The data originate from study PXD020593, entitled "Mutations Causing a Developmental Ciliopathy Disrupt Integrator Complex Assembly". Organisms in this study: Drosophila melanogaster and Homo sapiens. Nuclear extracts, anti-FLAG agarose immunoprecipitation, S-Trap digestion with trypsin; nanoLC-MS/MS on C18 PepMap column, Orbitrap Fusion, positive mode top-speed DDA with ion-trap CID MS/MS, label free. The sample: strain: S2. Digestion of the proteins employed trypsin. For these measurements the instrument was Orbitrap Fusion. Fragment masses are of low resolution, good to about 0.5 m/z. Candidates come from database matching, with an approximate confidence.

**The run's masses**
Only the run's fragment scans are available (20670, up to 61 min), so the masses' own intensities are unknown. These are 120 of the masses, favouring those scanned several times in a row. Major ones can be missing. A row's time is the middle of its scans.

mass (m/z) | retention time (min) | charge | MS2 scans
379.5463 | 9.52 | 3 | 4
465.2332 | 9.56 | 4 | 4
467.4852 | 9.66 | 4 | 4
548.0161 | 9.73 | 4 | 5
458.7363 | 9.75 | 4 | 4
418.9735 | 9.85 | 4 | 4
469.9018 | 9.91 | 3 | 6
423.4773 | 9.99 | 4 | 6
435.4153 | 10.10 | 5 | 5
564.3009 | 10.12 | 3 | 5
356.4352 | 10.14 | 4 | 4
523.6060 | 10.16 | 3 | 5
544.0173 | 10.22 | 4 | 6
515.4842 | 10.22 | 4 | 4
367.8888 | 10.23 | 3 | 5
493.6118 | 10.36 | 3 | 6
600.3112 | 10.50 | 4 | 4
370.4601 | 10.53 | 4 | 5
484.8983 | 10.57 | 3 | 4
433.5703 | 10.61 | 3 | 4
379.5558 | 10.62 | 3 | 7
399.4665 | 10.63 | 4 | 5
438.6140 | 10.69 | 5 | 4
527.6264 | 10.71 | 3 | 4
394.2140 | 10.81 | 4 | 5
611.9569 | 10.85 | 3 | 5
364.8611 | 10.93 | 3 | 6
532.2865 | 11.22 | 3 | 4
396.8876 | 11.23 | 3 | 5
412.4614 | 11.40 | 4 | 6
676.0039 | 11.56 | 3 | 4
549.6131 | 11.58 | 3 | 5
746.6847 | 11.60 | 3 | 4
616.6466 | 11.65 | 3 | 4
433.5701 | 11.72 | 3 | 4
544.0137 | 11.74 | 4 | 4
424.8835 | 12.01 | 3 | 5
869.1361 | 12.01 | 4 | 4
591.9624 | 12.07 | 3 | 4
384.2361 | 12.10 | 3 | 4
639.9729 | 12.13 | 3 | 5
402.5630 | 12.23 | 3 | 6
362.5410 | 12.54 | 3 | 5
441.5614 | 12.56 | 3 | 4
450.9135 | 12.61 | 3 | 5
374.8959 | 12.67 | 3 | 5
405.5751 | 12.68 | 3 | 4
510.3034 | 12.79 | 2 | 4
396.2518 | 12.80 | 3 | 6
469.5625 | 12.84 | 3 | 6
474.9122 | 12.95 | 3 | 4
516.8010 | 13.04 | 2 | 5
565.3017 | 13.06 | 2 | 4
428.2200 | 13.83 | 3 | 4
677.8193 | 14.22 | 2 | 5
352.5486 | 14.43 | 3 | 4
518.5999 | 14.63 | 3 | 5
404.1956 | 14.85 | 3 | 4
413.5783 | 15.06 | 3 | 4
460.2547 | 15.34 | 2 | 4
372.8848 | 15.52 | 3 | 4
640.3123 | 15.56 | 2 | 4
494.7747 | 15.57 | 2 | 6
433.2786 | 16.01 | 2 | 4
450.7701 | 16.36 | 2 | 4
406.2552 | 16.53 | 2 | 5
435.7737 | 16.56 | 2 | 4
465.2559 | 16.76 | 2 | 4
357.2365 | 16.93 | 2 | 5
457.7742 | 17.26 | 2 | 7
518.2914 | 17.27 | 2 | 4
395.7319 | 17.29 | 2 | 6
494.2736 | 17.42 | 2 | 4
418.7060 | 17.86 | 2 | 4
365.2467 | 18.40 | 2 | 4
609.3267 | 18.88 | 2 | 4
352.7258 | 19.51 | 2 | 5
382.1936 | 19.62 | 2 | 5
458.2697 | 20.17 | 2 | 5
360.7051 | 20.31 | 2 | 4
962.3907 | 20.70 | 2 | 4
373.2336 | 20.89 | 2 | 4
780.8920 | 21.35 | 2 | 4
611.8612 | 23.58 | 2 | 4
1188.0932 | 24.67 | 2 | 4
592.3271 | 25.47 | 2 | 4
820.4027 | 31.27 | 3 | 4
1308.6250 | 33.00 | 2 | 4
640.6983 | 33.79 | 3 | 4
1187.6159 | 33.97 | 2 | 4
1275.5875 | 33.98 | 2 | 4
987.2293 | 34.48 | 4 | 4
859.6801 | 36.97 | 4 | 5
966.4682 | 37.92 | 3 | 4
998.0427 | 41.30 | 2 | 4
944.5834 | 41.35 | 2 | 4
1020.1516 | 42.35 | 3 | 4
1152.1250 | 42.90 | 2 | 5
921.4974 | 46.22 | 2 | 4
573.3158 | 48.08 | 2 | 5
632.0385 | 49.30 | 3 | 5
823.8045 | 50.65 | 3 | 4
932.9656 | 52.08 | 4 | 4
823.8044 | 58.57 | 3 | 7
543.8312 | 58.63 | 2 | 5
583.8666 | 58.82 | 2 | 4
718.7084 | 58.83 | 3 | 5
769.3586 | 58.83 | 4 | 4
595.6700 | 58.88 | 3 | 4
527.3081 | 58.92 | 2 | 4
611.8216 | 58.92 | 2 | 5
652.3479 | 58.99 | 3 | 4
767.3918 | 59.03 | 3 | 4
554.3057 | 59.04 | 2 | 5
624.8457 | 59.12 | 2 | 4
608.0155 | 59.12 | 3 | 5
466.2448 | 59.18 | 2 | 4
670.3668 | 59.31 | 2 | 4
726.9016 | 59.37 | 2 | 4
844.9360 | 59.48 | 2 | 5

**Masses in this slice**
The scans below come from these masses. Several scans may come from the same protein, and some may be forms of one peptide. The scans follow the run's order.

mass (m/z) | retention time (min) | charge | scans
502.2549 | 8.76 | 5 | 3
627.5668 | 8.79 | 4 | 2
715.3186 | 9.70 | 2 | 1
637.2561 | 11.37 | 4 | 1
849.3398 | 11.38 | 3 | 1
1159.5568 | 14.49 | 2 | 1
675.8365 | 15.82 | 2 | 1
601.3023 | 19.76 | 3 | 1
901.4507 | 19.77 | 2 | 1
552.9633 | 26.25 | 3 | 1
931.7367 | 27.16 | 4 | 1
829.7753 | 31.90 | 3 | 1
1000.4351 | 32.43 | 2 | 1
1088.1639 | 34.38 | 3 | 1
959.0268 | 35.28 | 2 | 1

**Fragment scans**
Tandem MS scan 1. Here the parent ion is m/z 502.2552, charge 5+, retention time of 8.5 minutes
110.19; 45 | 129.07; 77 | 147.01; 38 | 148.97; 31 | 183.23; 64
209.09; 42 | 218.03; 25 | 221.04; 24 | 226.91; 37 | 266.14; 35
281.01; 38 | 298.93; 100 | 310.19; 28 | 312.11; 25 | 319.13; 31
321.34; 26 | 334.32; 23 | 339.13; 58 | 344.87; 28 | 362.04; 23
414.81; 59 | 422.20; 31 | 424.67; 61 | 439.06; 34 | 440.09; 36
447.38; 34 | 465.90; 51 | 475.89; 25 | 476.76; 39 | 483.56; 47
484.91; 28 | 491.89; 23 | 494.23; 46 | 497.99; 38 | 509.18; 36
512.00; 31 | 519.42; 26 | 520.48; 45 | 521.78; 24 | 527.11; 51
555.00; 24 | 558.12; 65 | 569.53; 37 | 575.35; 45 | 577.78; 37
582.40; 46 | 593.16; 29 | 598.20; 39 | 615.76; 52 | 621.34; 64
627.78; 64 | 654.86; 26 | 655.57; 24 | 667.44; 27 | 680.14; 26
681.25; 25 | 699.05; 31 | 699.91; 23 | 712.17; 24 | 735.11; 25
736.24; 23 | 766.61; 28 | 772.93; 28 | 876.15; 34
Explained peaks:
- immonium H, 110.19
- y1, 147.01
- y2, 218.03
- b4(2+), 221.04
- y3, 319.13
- b3, 339.13
- b4, 440.09
- b9(2+), 447.38
- b5, 527.11
- b11(2+), 575.35
- y5, 593.16
- y11(2+), 615.76
- b7-H2O, 667.44
- y6 or y12(2+), 680.14
Candidates, best first: {"KPITSTGAHQQQDGQLHSHHTAK": "99%"}

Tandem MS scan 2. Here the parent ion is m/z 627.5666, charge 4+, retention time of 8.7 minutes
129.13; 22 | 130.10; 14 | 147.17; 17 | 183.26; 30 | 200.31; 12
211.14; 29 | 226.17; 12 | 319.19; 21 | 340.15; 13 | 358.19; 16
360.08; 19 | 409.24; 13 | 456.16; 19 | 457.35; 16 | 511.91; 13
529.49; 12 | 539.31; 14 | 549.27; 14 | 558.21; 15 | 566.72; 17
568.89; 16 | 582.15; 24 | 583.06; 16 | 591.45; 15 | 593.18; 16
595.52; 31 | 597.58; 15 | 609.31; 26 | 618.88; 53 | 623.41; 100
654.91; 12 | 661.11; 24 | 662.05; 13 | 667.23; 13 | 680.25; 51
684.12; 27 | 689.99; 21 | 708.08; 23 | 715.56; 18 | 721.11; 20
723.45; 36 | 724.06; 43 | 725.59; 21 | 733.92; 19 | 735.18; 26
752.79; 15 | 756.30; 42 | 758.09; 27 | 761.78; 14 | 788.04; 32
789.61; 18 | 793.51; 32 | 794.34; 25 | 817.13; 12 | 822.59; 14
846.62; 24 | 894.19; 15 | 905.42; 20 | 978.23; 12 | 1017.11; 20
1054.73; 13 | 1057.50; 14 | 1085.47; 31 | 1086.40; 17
The same neutral mass as scan 1, in a different charge state and at about the same time. Shared peaks include that scan's y1, y3 and y5.
Explained peaks:
- y1, 147.17
- b2, 226.17
- y3, 319.19
- y7(2+), 409.24
- y4, 456.16
- y5, 593.18
- y18(3+), 661.11
- b7-H2O, 667.23
- y6, 680.25
- y20(3+), 724.06
- b14(2+), 725.59
- b8, 756.30
- b15(2+), 789.61
- y20(2+), 1085.47
Candidates, best first: {"KPITSTGAHQQQDGQLHSHHTAK": "99%"}

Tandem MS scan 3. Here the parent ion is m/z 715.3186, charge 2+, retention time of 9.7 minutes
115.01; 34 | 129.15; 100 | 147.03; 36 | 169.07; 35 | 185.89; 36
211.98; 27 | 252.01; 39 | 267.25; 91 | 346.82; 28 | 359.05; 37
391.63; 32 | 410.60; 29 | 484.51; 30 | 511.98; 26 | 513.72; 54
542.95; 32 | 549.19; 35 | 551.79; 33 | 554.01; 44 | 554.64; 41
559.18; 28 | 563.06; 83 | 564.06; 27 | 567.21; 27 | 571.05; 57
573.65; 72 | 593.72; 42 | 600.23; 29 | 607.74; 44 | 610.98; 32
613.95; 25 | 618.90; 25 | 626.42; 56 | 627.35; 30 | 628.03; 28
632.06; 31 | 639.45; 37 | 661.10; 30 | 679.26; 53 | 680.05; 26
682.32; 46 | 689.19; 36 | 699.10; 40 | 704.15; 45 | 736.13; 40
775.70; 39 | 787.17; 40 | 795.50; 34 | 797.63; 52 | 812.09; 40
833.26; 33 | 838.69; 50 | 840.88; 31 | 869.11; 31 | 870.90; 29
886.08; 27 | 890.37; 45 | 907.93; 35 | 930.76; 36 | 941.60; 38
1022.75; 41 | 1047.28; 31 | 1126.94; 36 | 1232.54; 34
Explained peaks: nothing assigned
Candidates, best first: none found

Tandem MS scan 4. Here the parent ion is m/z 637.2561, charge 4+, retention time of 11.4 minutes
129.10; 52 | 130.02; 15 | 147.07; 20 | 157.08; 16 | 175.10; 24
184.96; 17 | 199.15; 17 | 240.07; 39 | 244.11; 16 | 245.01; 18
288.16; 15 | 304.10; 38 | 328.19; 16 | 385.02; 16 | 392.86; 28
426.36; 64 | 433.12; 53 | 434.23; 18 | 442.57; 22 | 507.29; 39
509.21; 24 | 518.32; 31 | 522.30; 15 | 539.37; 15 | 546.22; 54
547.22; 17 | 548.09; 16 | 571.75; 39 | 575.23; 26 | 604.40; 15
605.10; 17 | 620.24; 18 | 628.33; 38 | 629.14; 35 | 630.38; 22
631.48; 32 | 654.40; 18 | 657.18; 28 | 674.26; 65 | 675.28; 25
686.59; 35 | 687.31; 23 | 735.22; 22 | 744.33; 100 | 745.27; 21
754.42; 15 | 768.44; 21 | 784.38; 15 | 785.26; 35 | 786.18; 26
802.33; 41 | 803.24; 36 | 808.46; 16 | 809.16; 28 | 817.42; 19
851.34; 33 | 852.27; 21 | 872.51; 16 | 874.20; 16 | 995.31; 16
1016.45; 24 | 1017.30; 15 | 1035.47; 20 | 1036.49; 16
Explained peaks:
- y1-H2O, 157.08
- y1, 175.10
- y2, 304.10
- b7(2+), 385.02
- y3, 433.12
- y3 M+1, 434.23
- b8(2+), 442.57
- b9(2+), 507.29
- y4, 546.22
- y4 M+1, 547.22
- b10(2+), 571.75
- b11-H2O(2+), 620.24
- y5, 674.26
- y5 M+1, 675.28
- b12(2+), 686.59
- b13-H2O(2+), 735.22
- b13(2+), 744.33
- y6-H2O, 784.38
- y6, 802.33
- b9-H2O or y16-H2O(2+), 995.31
Candidates, best first: {"HKTGDDDDEEDDDEQQQLEER": "99%"}

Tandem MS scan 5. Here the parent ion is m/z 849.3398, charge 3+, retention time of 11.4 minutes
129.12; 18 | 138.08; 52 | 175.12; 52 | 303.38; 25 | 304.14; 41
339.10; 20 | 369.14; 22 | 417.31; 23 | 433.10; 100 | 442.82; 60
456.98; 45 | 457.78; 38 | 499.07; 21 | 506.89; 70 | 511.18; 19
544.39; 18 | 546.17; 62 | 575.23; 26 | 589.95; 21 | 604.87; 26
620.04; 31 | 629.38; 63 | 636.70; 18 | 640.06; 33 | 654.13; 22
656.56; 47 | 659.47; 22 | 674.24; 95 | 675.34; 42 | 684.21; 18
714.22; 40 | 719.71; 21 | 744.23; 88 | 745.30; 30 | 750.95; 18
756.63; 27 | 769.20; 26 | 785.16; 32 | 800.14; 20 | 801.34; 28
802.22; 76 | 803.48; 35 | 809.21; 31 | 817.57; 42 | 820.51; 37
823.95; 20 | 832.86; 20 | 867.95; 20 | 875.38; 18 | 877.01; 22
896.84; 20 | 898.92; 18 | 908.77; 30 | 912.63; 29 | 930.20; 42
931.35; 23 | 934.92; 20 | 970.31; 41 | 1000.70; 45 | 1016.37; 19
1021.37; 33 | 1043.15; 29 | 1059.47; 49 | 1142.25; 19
Same neutral mass as scan 4, in a different charge state and at about the same time. The peaks in common include that scan's b8(2+), b13(2+), y1, y2, y3, y4, y5 and y6.
Explained peaks:
- y1, 175.12
- y2, 304.14
- a3, 339.10
- y3, 433.10
- b8(2+), 442.82
- a5, 511.18
- y4, 546.17
- b11(2+), 629.38
- b6, 654.13
- y5, 674.24
- y5 M+1, 675.34
- b13(2+), 744.23
- b7, 769.20
- y6, 802.22
- b14(2+), 809.21
- y7, 930.20
- y7 M+1, 931.35
- b17(2+), 1000.70
- y8, 1059.47
- b10, 1142.25
Candidates, best first: {"HKTGDDDDEEDDDEQQQLEER": "99%"}

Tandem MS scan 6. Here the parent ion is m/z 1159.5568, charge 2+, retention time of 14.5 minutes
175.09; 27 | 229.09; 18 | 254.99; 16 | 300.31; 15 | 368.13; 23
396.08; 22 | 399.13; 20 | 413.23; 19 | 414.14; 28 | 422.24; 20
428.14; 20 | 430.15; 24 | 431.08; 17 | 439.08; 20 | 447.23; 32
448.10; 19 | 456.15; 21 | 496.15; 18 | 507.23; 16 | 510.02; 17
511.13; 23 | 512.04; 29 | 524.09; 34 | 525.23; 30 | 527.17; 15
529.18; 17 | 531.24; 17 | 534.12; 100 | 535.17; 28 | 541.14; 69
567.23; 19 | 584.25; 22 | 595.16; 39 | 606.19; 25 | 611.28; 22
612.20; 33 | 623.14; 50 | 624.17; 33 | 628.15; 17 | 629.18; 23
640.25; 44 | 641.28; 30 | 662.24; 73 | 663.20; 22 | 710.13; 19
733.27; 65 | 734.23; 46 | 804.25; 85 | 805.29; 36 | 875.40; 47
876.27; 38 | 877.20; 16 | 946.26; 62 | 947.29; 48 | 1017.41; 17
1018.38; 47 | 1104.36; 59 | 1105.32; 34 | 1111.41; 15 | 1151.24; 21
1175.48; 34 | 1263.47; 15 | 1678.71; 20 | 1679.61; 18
Explained peaks:
- y1, 175.09
- b5-NH3, 396.08
- b5, 413.23
- y4-NH3, 430.15
- y4, 447.23
- b6-NH3, 524.09
- y5, 534.12
- y5 M+1, 535.17
- b6, 541.14
- a7, 612.20
- b7-NH3, 623.14
- b7, 640.25
- y6, 662.24
- y6 M+1, 663.20
- y7, 733.27
- y8, 804.25
- y8 M+1, 805.29
- y9, 875.40
- y10, 946.26
- y10 M+1, 947.29
- y11, 1017.41
- y12, 1104.36
- y12 M+1, 1105.32
- y13, 1175.48
- y20, 1678.71
- y20 M+1, 1679.61
Candidates, best first: {"LAGGNQVGGGGSTSASAAAAAQSSANR": "99%"}

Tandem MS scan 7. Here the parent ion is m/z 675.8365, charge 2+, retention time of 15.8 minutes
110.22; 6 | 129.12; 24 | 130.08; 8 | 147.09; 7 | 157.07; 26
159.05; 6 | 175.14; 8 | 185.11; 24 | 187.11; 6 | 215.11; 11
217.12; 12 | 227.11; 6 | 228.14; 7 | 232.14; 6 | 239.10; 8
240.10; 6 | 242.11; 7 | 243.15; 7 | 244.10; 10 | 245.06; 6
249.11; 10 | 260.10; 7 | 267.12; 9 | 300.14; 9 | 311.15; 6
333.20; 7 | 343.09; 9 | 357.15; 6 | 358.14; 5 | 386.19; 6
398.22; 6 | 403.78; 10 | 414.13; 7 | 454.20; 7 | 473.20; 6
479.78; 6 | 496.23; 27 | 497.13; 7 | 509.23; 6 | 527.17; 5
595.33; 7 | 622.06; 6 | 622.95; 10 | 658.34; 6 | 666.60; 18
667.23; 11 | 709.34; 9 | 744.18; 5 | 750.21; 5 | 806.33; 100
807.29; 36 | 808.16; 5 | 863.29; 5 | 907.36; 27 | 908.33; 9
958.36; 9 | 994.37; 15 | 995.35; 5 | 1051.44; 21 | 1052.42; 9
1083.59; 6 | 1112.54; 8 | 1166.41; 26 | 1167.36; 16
Explained peaks:
- a2 or y1-H2O, 157.07
- y1, 175.14
- b2, 185.11
- y2-NH3, 215.11
- y2, 232.14
- b3, 300.14
- y3, 333.20
- b4, 357.15
- y7(2+), 403.78
- y8(2+), 454.20
- y4, 496.23
- y4 M+1, 497.13
- b6-H2O, 527.17
- y5, 595.33
- parent-H2O(2+), 666.60
- y6, 709.34
- y7, 806.33
- y7 M+1, 807.29
- y8, 907.36
- y8 M+1, 908.33
- y9, 994.37
- y9 M+1, 995.35
- y10, 1051.44
- y10 M+1, 1052.42
- y11, 1166.41
- y11 M+1, 1167.36
Candidates, best first: {"LADGSTPNVYTGR": "99%"}

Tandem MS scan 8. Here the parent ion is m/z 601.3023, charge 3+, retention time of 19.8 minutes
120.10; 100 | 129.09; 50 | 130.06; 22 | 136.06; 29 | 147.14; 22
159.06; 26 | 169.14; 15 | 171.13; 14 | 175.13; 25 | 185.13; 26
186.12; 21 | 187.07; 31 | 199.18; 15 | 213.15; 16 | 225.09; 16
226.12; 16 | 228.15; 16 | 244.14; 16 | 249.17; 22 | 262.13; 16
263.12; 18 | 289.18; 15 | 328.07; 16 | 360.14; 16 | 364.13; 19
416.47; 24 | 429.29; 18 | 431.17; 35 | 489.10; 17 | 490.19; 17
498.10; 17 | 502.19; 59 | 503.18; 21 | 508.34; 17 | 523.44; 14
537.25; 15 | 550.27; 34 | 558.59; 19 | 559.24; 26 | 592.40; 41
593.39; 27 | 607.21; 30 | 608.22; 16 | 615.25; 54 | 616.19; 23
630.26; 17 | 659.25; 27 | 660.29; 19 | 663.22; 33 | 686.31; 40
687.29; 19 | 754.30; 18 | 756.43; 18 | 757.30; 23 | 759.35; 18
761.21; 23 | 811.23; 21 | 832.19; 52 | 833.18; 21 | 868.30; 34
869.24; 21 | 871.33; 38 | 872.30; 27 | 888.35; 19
Explained peaks:
- immonium Y, 136.06
- y1, 175.13
- b2, 225.09
- y2, 289.18
- y3, 360.14
- y4, 431.17
- b4, 489.10
- y5, 502.19
- y5 M+1, 503.18
- b10(2+), 523.44
- b11(2+), 558.59
- y6, 615.25
- y6 M+1, 616.19
- y7, 686.31
- y7 M+1, 687.29
- y8, 757.30
- b7, 761.21
- b8, 832.19
- b8 M+1, 833.18
- y9, 871.33
- y9 M+1, 872.30
Candidates, best first: {"SHYTASNAVNAALAAANR": "99%"}

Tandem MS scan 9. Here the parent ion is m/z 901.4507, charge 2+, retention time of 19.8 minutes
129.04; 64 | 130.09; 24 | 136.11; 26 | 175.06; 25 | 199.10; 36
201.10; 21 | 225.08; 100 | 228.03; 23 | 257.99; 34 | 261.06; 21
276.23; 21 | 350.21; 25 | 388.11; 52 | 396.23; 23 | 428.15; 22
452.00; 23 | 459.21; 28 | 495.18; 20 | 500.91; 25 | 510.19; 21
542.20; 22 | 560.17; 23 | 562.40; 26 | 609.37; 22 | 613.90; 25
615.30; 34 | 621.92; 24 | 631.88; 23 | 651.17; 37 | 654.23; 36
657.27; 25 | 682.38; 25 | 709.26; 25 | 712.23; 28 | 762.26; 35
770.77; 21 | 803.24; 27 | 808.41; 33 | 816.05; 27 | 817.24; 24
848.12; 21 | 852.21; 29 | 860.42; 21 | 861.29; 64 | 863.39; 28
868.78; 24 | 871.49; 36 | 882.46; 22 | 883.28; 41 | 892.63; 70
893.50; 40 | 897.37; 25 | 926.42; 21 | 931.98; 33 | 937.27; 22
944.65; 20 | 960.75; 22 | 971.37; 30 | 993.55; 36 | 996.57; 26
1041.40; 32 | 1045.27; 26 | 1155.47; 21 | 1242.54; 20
Same neutral mass as scan 8, in a different charge state and at about the same time. Shared peaks include scan 8's b2, y1, y6 and y9.
Explained peaks:
- immonium Y, 136.11
- y1, 175.06
- b2, 225.08
- b3, 388.11
- b5-H2O, 542.20
- b5, 560.17
- y6, 615.30
- y13(2+), 621.92
- y14(2+), 657.27
- y9, 871.49
- parent-H2O(2+), 892.63
- y11, 1041.40
- y12, 1155.47
- y13, 1242.54
Candidates, best first: {"SHYTASNAVNAALAAANR": "99%"}

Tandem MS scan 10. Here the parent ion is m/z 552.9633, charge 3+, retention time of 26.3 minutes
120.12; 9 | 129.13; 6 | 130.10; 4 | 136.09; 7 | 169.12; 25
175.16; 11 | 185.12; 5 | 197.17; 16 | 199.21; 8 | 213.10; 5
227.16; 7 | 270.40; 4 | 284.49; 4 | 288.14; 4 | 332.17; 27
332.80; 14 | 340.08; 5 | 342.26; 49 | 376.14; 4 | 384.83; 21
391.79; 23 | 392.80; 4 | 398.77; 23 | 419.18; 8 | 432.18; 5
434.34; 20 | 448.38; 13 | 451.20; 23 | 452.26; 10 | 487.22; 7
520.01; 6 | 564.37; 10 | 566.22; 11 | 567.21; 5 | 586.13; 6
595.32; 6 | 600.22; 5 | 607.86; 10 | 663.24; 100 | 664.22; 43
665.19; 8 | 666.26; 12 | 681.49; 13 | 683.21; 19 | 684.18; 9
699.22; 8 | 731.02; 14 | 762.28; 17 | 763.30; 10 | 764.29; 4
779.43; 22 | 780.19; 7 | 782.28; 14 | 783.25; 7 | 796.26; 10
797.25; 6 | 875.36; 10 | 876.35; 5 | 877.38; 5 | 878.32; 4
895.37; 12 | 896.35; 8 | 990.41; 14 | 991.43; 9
Explained peaks:
- immonium F, 120.12
- immonium Y, 136.09
- a2, 169.12
- y1, 175.16
- b2, 197.17
- y2, 288.14
- y5(2+), 332.17
- b7(2+), 391.79
- b8(2+), 448.38
- y3, 451.20
- y9(2+), 564.37
- y4, 566.22
- y4 M+1, 567.21
- y10(2+), 607.86
- y5, 663.24
- y5 M+1, 664.22
- y11(2+), 681.49
- y12(2+), 731.02
- y6, 762.28
- y6 M+1, 763.30
- y13(2+), 779.43
- b7, 782.28
- b7 M+1, 783.25
- y7, 875.36
- y7 M+1, 876.35
- b8, 895.37
- b8 M+1, 896.35
- y8, 990.41
- y8 M+1, 991.43
Candidates, best first: {"VPVFSHDIVPDYLR": "99%"}

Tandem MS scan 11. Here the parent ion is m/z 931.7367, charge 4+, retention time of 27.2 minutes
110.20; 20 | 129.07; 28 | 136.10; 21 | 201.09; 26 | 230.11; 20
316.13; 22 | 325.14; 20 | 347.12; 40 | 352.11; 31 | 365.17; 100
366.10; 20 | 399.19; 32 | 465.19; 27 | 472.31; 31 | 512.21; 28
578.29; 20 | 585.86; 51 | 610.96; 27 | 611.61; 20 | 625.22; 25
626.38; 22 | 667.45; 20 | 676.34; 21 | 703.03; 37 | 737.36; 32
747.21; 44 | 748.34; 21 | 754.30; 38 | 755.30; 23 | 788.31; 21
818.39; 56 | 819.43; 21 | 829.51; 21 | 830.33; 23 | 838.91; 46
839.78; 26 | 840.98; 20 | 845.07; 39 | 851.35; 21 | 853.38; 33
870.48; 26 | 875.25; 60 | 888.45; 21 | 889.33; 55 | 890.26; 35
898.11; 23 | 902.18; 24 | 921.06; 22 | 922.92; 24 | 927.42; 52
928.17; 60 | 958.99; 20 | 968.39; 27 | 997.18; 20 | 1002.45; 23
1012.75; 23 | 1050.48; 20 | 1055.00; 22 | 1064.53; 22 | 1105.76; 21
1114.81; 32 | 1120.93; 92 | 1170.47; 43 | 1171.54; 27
Explained peaks:
- immonium H, 110.20
- b3-H2O, 347.12
- b3, 365.17
- b3 M+1, 366.10
- y11(2+), 585.86
- y5, 676.34
- y6, 747.21
- y6 M+1, 748.34
- y7, 818.39
- y7 M+1, 819.43
- b15(2+), 851.35
- y8, 889.33
- y8 M+1, 890.26
- y26(3+), 921.06
- parent-H2O(4+), 927.42
- b17(2+), 958.99
- y9, 1002.45
- y28(3+), 1012.75
- y29(3+), 1050.48
- b19(2+), 1064.53
- b20(2+), 1114.81
- y11, 1170.47
- y11 M+1, 1171.54
Candidates, best first: {"NLHPNLFQLSTDSPHNTPITKPTPALAAALEMQR": "90%"}

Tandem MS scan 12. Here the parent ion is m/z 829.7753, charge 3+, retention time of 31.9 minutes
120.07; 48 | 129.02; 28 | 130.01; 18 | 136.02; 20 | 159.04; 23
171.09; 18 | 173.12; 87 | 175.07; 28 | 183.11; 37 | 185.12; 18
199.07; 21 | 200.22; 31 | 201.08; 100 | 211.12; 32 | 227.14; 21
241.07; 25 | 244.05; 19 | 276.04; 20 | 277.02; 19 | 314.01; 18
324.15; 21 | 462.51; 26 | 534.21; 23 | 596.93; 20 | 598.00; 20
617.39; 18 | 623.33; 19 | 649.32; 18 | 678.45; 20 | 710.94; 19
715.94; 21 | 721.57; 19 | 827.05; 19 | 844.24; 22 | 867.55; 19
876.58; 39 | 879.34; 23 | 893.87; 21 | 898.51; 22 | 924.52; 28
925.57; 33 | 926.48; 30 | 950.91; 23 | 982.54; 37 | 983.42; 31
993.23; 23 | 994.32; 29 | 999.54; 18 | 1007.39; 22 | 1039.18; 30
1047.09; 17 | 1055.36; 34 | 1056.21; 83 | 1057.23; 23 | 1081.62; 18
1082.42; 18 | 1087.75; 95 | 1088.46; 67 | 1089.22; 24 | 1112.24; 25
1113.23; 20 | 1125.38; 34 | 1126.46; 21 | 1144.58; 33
Explained peaks:
- a2, 173.12
- y1, 175.07
- b2-H2O, 183.11
- b2, 201.08
- b3, 314.01
- y15(2+), 876.58
- y8-NH3, 898.51
- y17(2+), 982.54
- y9-NH3, 999.54
- y18(2+), 1039.18
- y19(2+), 1087.75
- y20(2+), 1144.58
Candidates, best first: {"TVLPLLVSM[+15.9949]DRDDTLINITEGR": "90%"}

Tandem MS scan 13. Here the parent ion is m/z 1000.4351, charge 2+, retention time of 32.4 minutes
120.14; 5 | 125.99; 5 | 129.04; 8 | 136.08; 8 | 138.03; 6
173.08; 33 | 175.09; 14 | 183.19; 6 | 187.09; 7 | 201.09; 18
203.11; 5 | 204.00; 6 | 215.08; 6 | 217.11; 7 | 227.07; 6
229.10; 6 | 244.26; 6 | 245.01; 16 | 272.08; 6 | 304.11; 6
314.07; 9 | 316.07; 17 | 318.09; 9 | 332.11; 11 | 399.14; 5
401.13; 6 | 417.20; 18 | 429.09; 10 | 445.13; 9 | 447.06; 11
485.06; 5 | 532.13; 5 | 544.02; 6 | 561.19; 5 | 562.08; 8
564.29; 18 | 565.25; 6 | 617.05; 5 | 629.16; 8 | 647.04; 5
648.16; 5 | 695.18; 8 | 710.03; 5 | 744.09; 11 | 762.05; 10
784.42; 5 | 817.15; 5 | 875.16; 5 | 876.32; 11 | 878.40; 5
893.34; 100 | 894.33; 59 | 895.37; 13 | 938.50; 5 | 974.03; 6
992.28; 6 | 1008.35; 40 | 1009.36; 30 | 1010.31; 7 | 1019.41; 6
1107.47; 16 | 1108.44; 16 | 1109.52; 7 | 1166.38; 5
Explained peaks:
- immonium F, 120.14
- a2, 173.08
- y1, 175.09
- b2-H2O, 183.19
- b2, 201.09
- y2, 304.11
- b3, 316.07
- y3-H2O, 399.14
- y3, 417.20
- b4, 445.13
- b5, 532.13
- y4, 564.29
- y4 M+1, 565.25
- b6-H2O, 629.16
- y5, 695.18
- b7-H2O, 744.09
- b7, 762.05
- b8-H2O, 875.16
- y7 or b8, 893.34
- b9, 992.28
- y8, 1008.35
- y8 M+1, 1009.36
- y9, 1107.47
Candidates, best first: {"SIDESDDMVDPTMFLER": "99%"}

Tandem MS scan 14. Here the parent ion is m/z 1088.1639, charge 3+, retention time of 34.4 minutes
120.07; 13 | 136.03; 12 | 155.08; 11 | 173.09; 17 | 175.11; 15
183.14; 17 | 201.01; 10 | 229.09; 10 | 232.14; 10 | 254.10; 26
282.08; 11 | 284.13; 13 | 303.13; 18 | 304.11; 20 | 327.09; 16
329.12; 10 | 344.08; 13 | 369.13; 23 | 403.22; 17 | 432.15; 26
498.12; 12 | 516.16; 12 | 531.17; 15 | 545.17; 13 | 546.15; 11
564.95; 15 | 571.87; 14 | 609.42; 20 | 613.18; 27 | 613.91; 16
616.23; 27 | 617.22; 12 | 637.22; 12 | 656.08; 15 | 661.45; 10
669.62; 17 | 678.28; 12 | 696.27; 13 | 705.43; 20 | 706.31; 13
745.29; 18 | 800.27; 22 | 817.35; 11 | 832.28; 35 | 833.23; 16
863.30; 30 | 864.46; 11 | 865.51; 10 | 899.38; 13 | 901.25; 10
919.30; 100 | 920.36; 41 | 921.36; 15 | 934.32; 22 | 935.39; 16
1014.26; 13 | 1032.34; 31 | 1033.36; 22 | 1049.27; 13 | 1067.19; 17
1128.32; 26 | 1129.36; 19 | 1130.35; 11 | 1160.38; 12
Explained peaks:
- immonium F, 120.07
- immonium Y, 136.03
- y1, 175.11
- y2, 304.11
- y3, 403.22
- y7(2+), 432.15
- y4, 531.17
- b9(2+), 564.95
- y11(2+), 609.42
- b10(2+), 613.18
- b5, 637.22
- y5, 678.28
- b12(2+), 705.43
- b6, 800.27
- y7, 863.30
- y7 M+1, 864.46
- b7, 899.38
- y8, 934.32
- y8 M+1, 935.39
- b8 or b18-H2O(2+), 1014.26
- y9-NH3, 1032.34
- y9-NH3 M+1, 1033.36
- y9, 1049.27
- b9, 1128.32
- b9 M+1, 1129.36
Candidates, best first: {"HEQELYVDNPLAAMFDDGPADAGQFQVER": "99%"}

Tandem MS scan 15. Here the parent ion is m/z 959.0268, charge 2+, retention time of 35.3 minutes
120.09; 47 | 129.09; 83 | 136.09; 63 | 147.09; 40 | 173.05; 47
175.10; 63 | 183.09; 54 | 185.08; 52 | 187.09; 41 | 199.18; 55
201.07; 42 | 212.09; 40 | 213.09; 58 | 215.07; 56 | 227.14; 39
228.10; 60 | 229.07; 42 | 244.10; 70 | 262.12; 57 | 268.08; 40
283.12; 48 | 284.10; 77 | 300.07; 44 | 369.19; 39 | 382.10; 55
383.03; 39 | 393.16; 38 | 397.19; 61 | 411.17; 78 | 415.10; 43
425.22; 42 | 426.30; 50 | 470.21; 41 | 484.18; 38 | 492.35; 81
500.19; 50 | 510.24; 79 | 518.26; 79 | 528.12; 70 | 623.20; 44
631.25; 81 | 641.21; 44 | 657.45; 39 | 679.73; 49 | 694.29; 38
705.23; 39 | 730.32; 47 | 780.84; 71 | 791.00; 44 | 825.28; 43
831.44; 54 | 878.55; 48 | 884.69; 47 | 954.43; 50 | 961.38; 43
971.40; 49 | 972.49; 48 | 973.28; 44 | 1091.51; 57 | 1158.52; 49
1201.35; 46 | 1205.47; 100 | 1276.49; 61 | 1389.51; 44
Explained peaks:
- y1, 175.10
- a2, 199.18
- b2, 227.14
- y2, 262.12
- y4, 518.26
- y5, 631.25
- y6, 730.32
- y7, 831.44
- y9, 1091.51
- y10, 1205.47
- y11, 1276.49
Candidates, best first: {"LLTTVIANMETVLQQSR": "99%"}

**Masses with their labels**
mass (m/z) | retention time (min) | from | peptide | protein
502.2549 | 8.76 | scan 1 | KPITSTGAHQQQDGQLHSHHTAK | hang
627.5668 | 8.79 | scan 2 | KPITSTGAHQQQDGQLHSHHTAK | hang
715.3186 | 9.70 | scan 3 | unknown | -
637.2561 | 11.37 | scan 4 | HKTGDDDDEEDDDEQQQLEER | hang
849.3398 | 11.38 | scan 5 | HKTGDDDDEEDDDEQQQLEER | hang
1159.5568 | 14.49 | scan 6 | LAGGNQVGGGGSTSASAAAAAQSSANR | hang
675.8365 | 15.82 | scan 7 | LADGSTPNVYTGR | hang
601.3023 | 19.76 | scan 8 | SHYTASNAVNAALAAANR | hang
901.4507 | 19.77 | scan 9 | SHYTASNAVNAALAAANR | hang
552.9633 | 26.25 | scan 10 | VPVFSHDIVPDYLR | MED8
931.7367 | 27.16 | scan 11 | NLHPNLFQLSTDSPHNTPITKPTPALAAALEMQR | hang
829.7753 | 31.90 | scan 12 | TVLPLLVSM[+15.9949]DRDDTLINITEGR | MED8
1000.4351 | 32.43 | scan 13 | SIDESDDMVDPTMFLER | hang
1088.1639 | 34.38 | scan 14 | HEQELYVDNPLAAMFDDGPADAGQFQVER | hang
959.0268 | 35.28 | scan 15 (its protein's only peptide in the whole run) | LLTTVIANMETVLQQSR | GH22016p (Q9VIM6) (rests on one peptide)

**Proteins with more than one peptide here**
- Scans 1, 2, 4, 5, 6, 7, 8, 9, 11, 13 and 14: 8 peptides of Zinc finger protein hangover (hang, Q9VXG1). These scans cover residues 254-270, 339-372, 729-755, 846-858, 929-946, 1239-1261, 1267-1287 and 1340-1368 of its 1959 residues.
- Scans 10 and 12: 2 peptides of Mediator of RNA polymerase II transcription subunit 8 (MED8, A1ZBT5). These scans cover residues 75-110 of its 252 residues.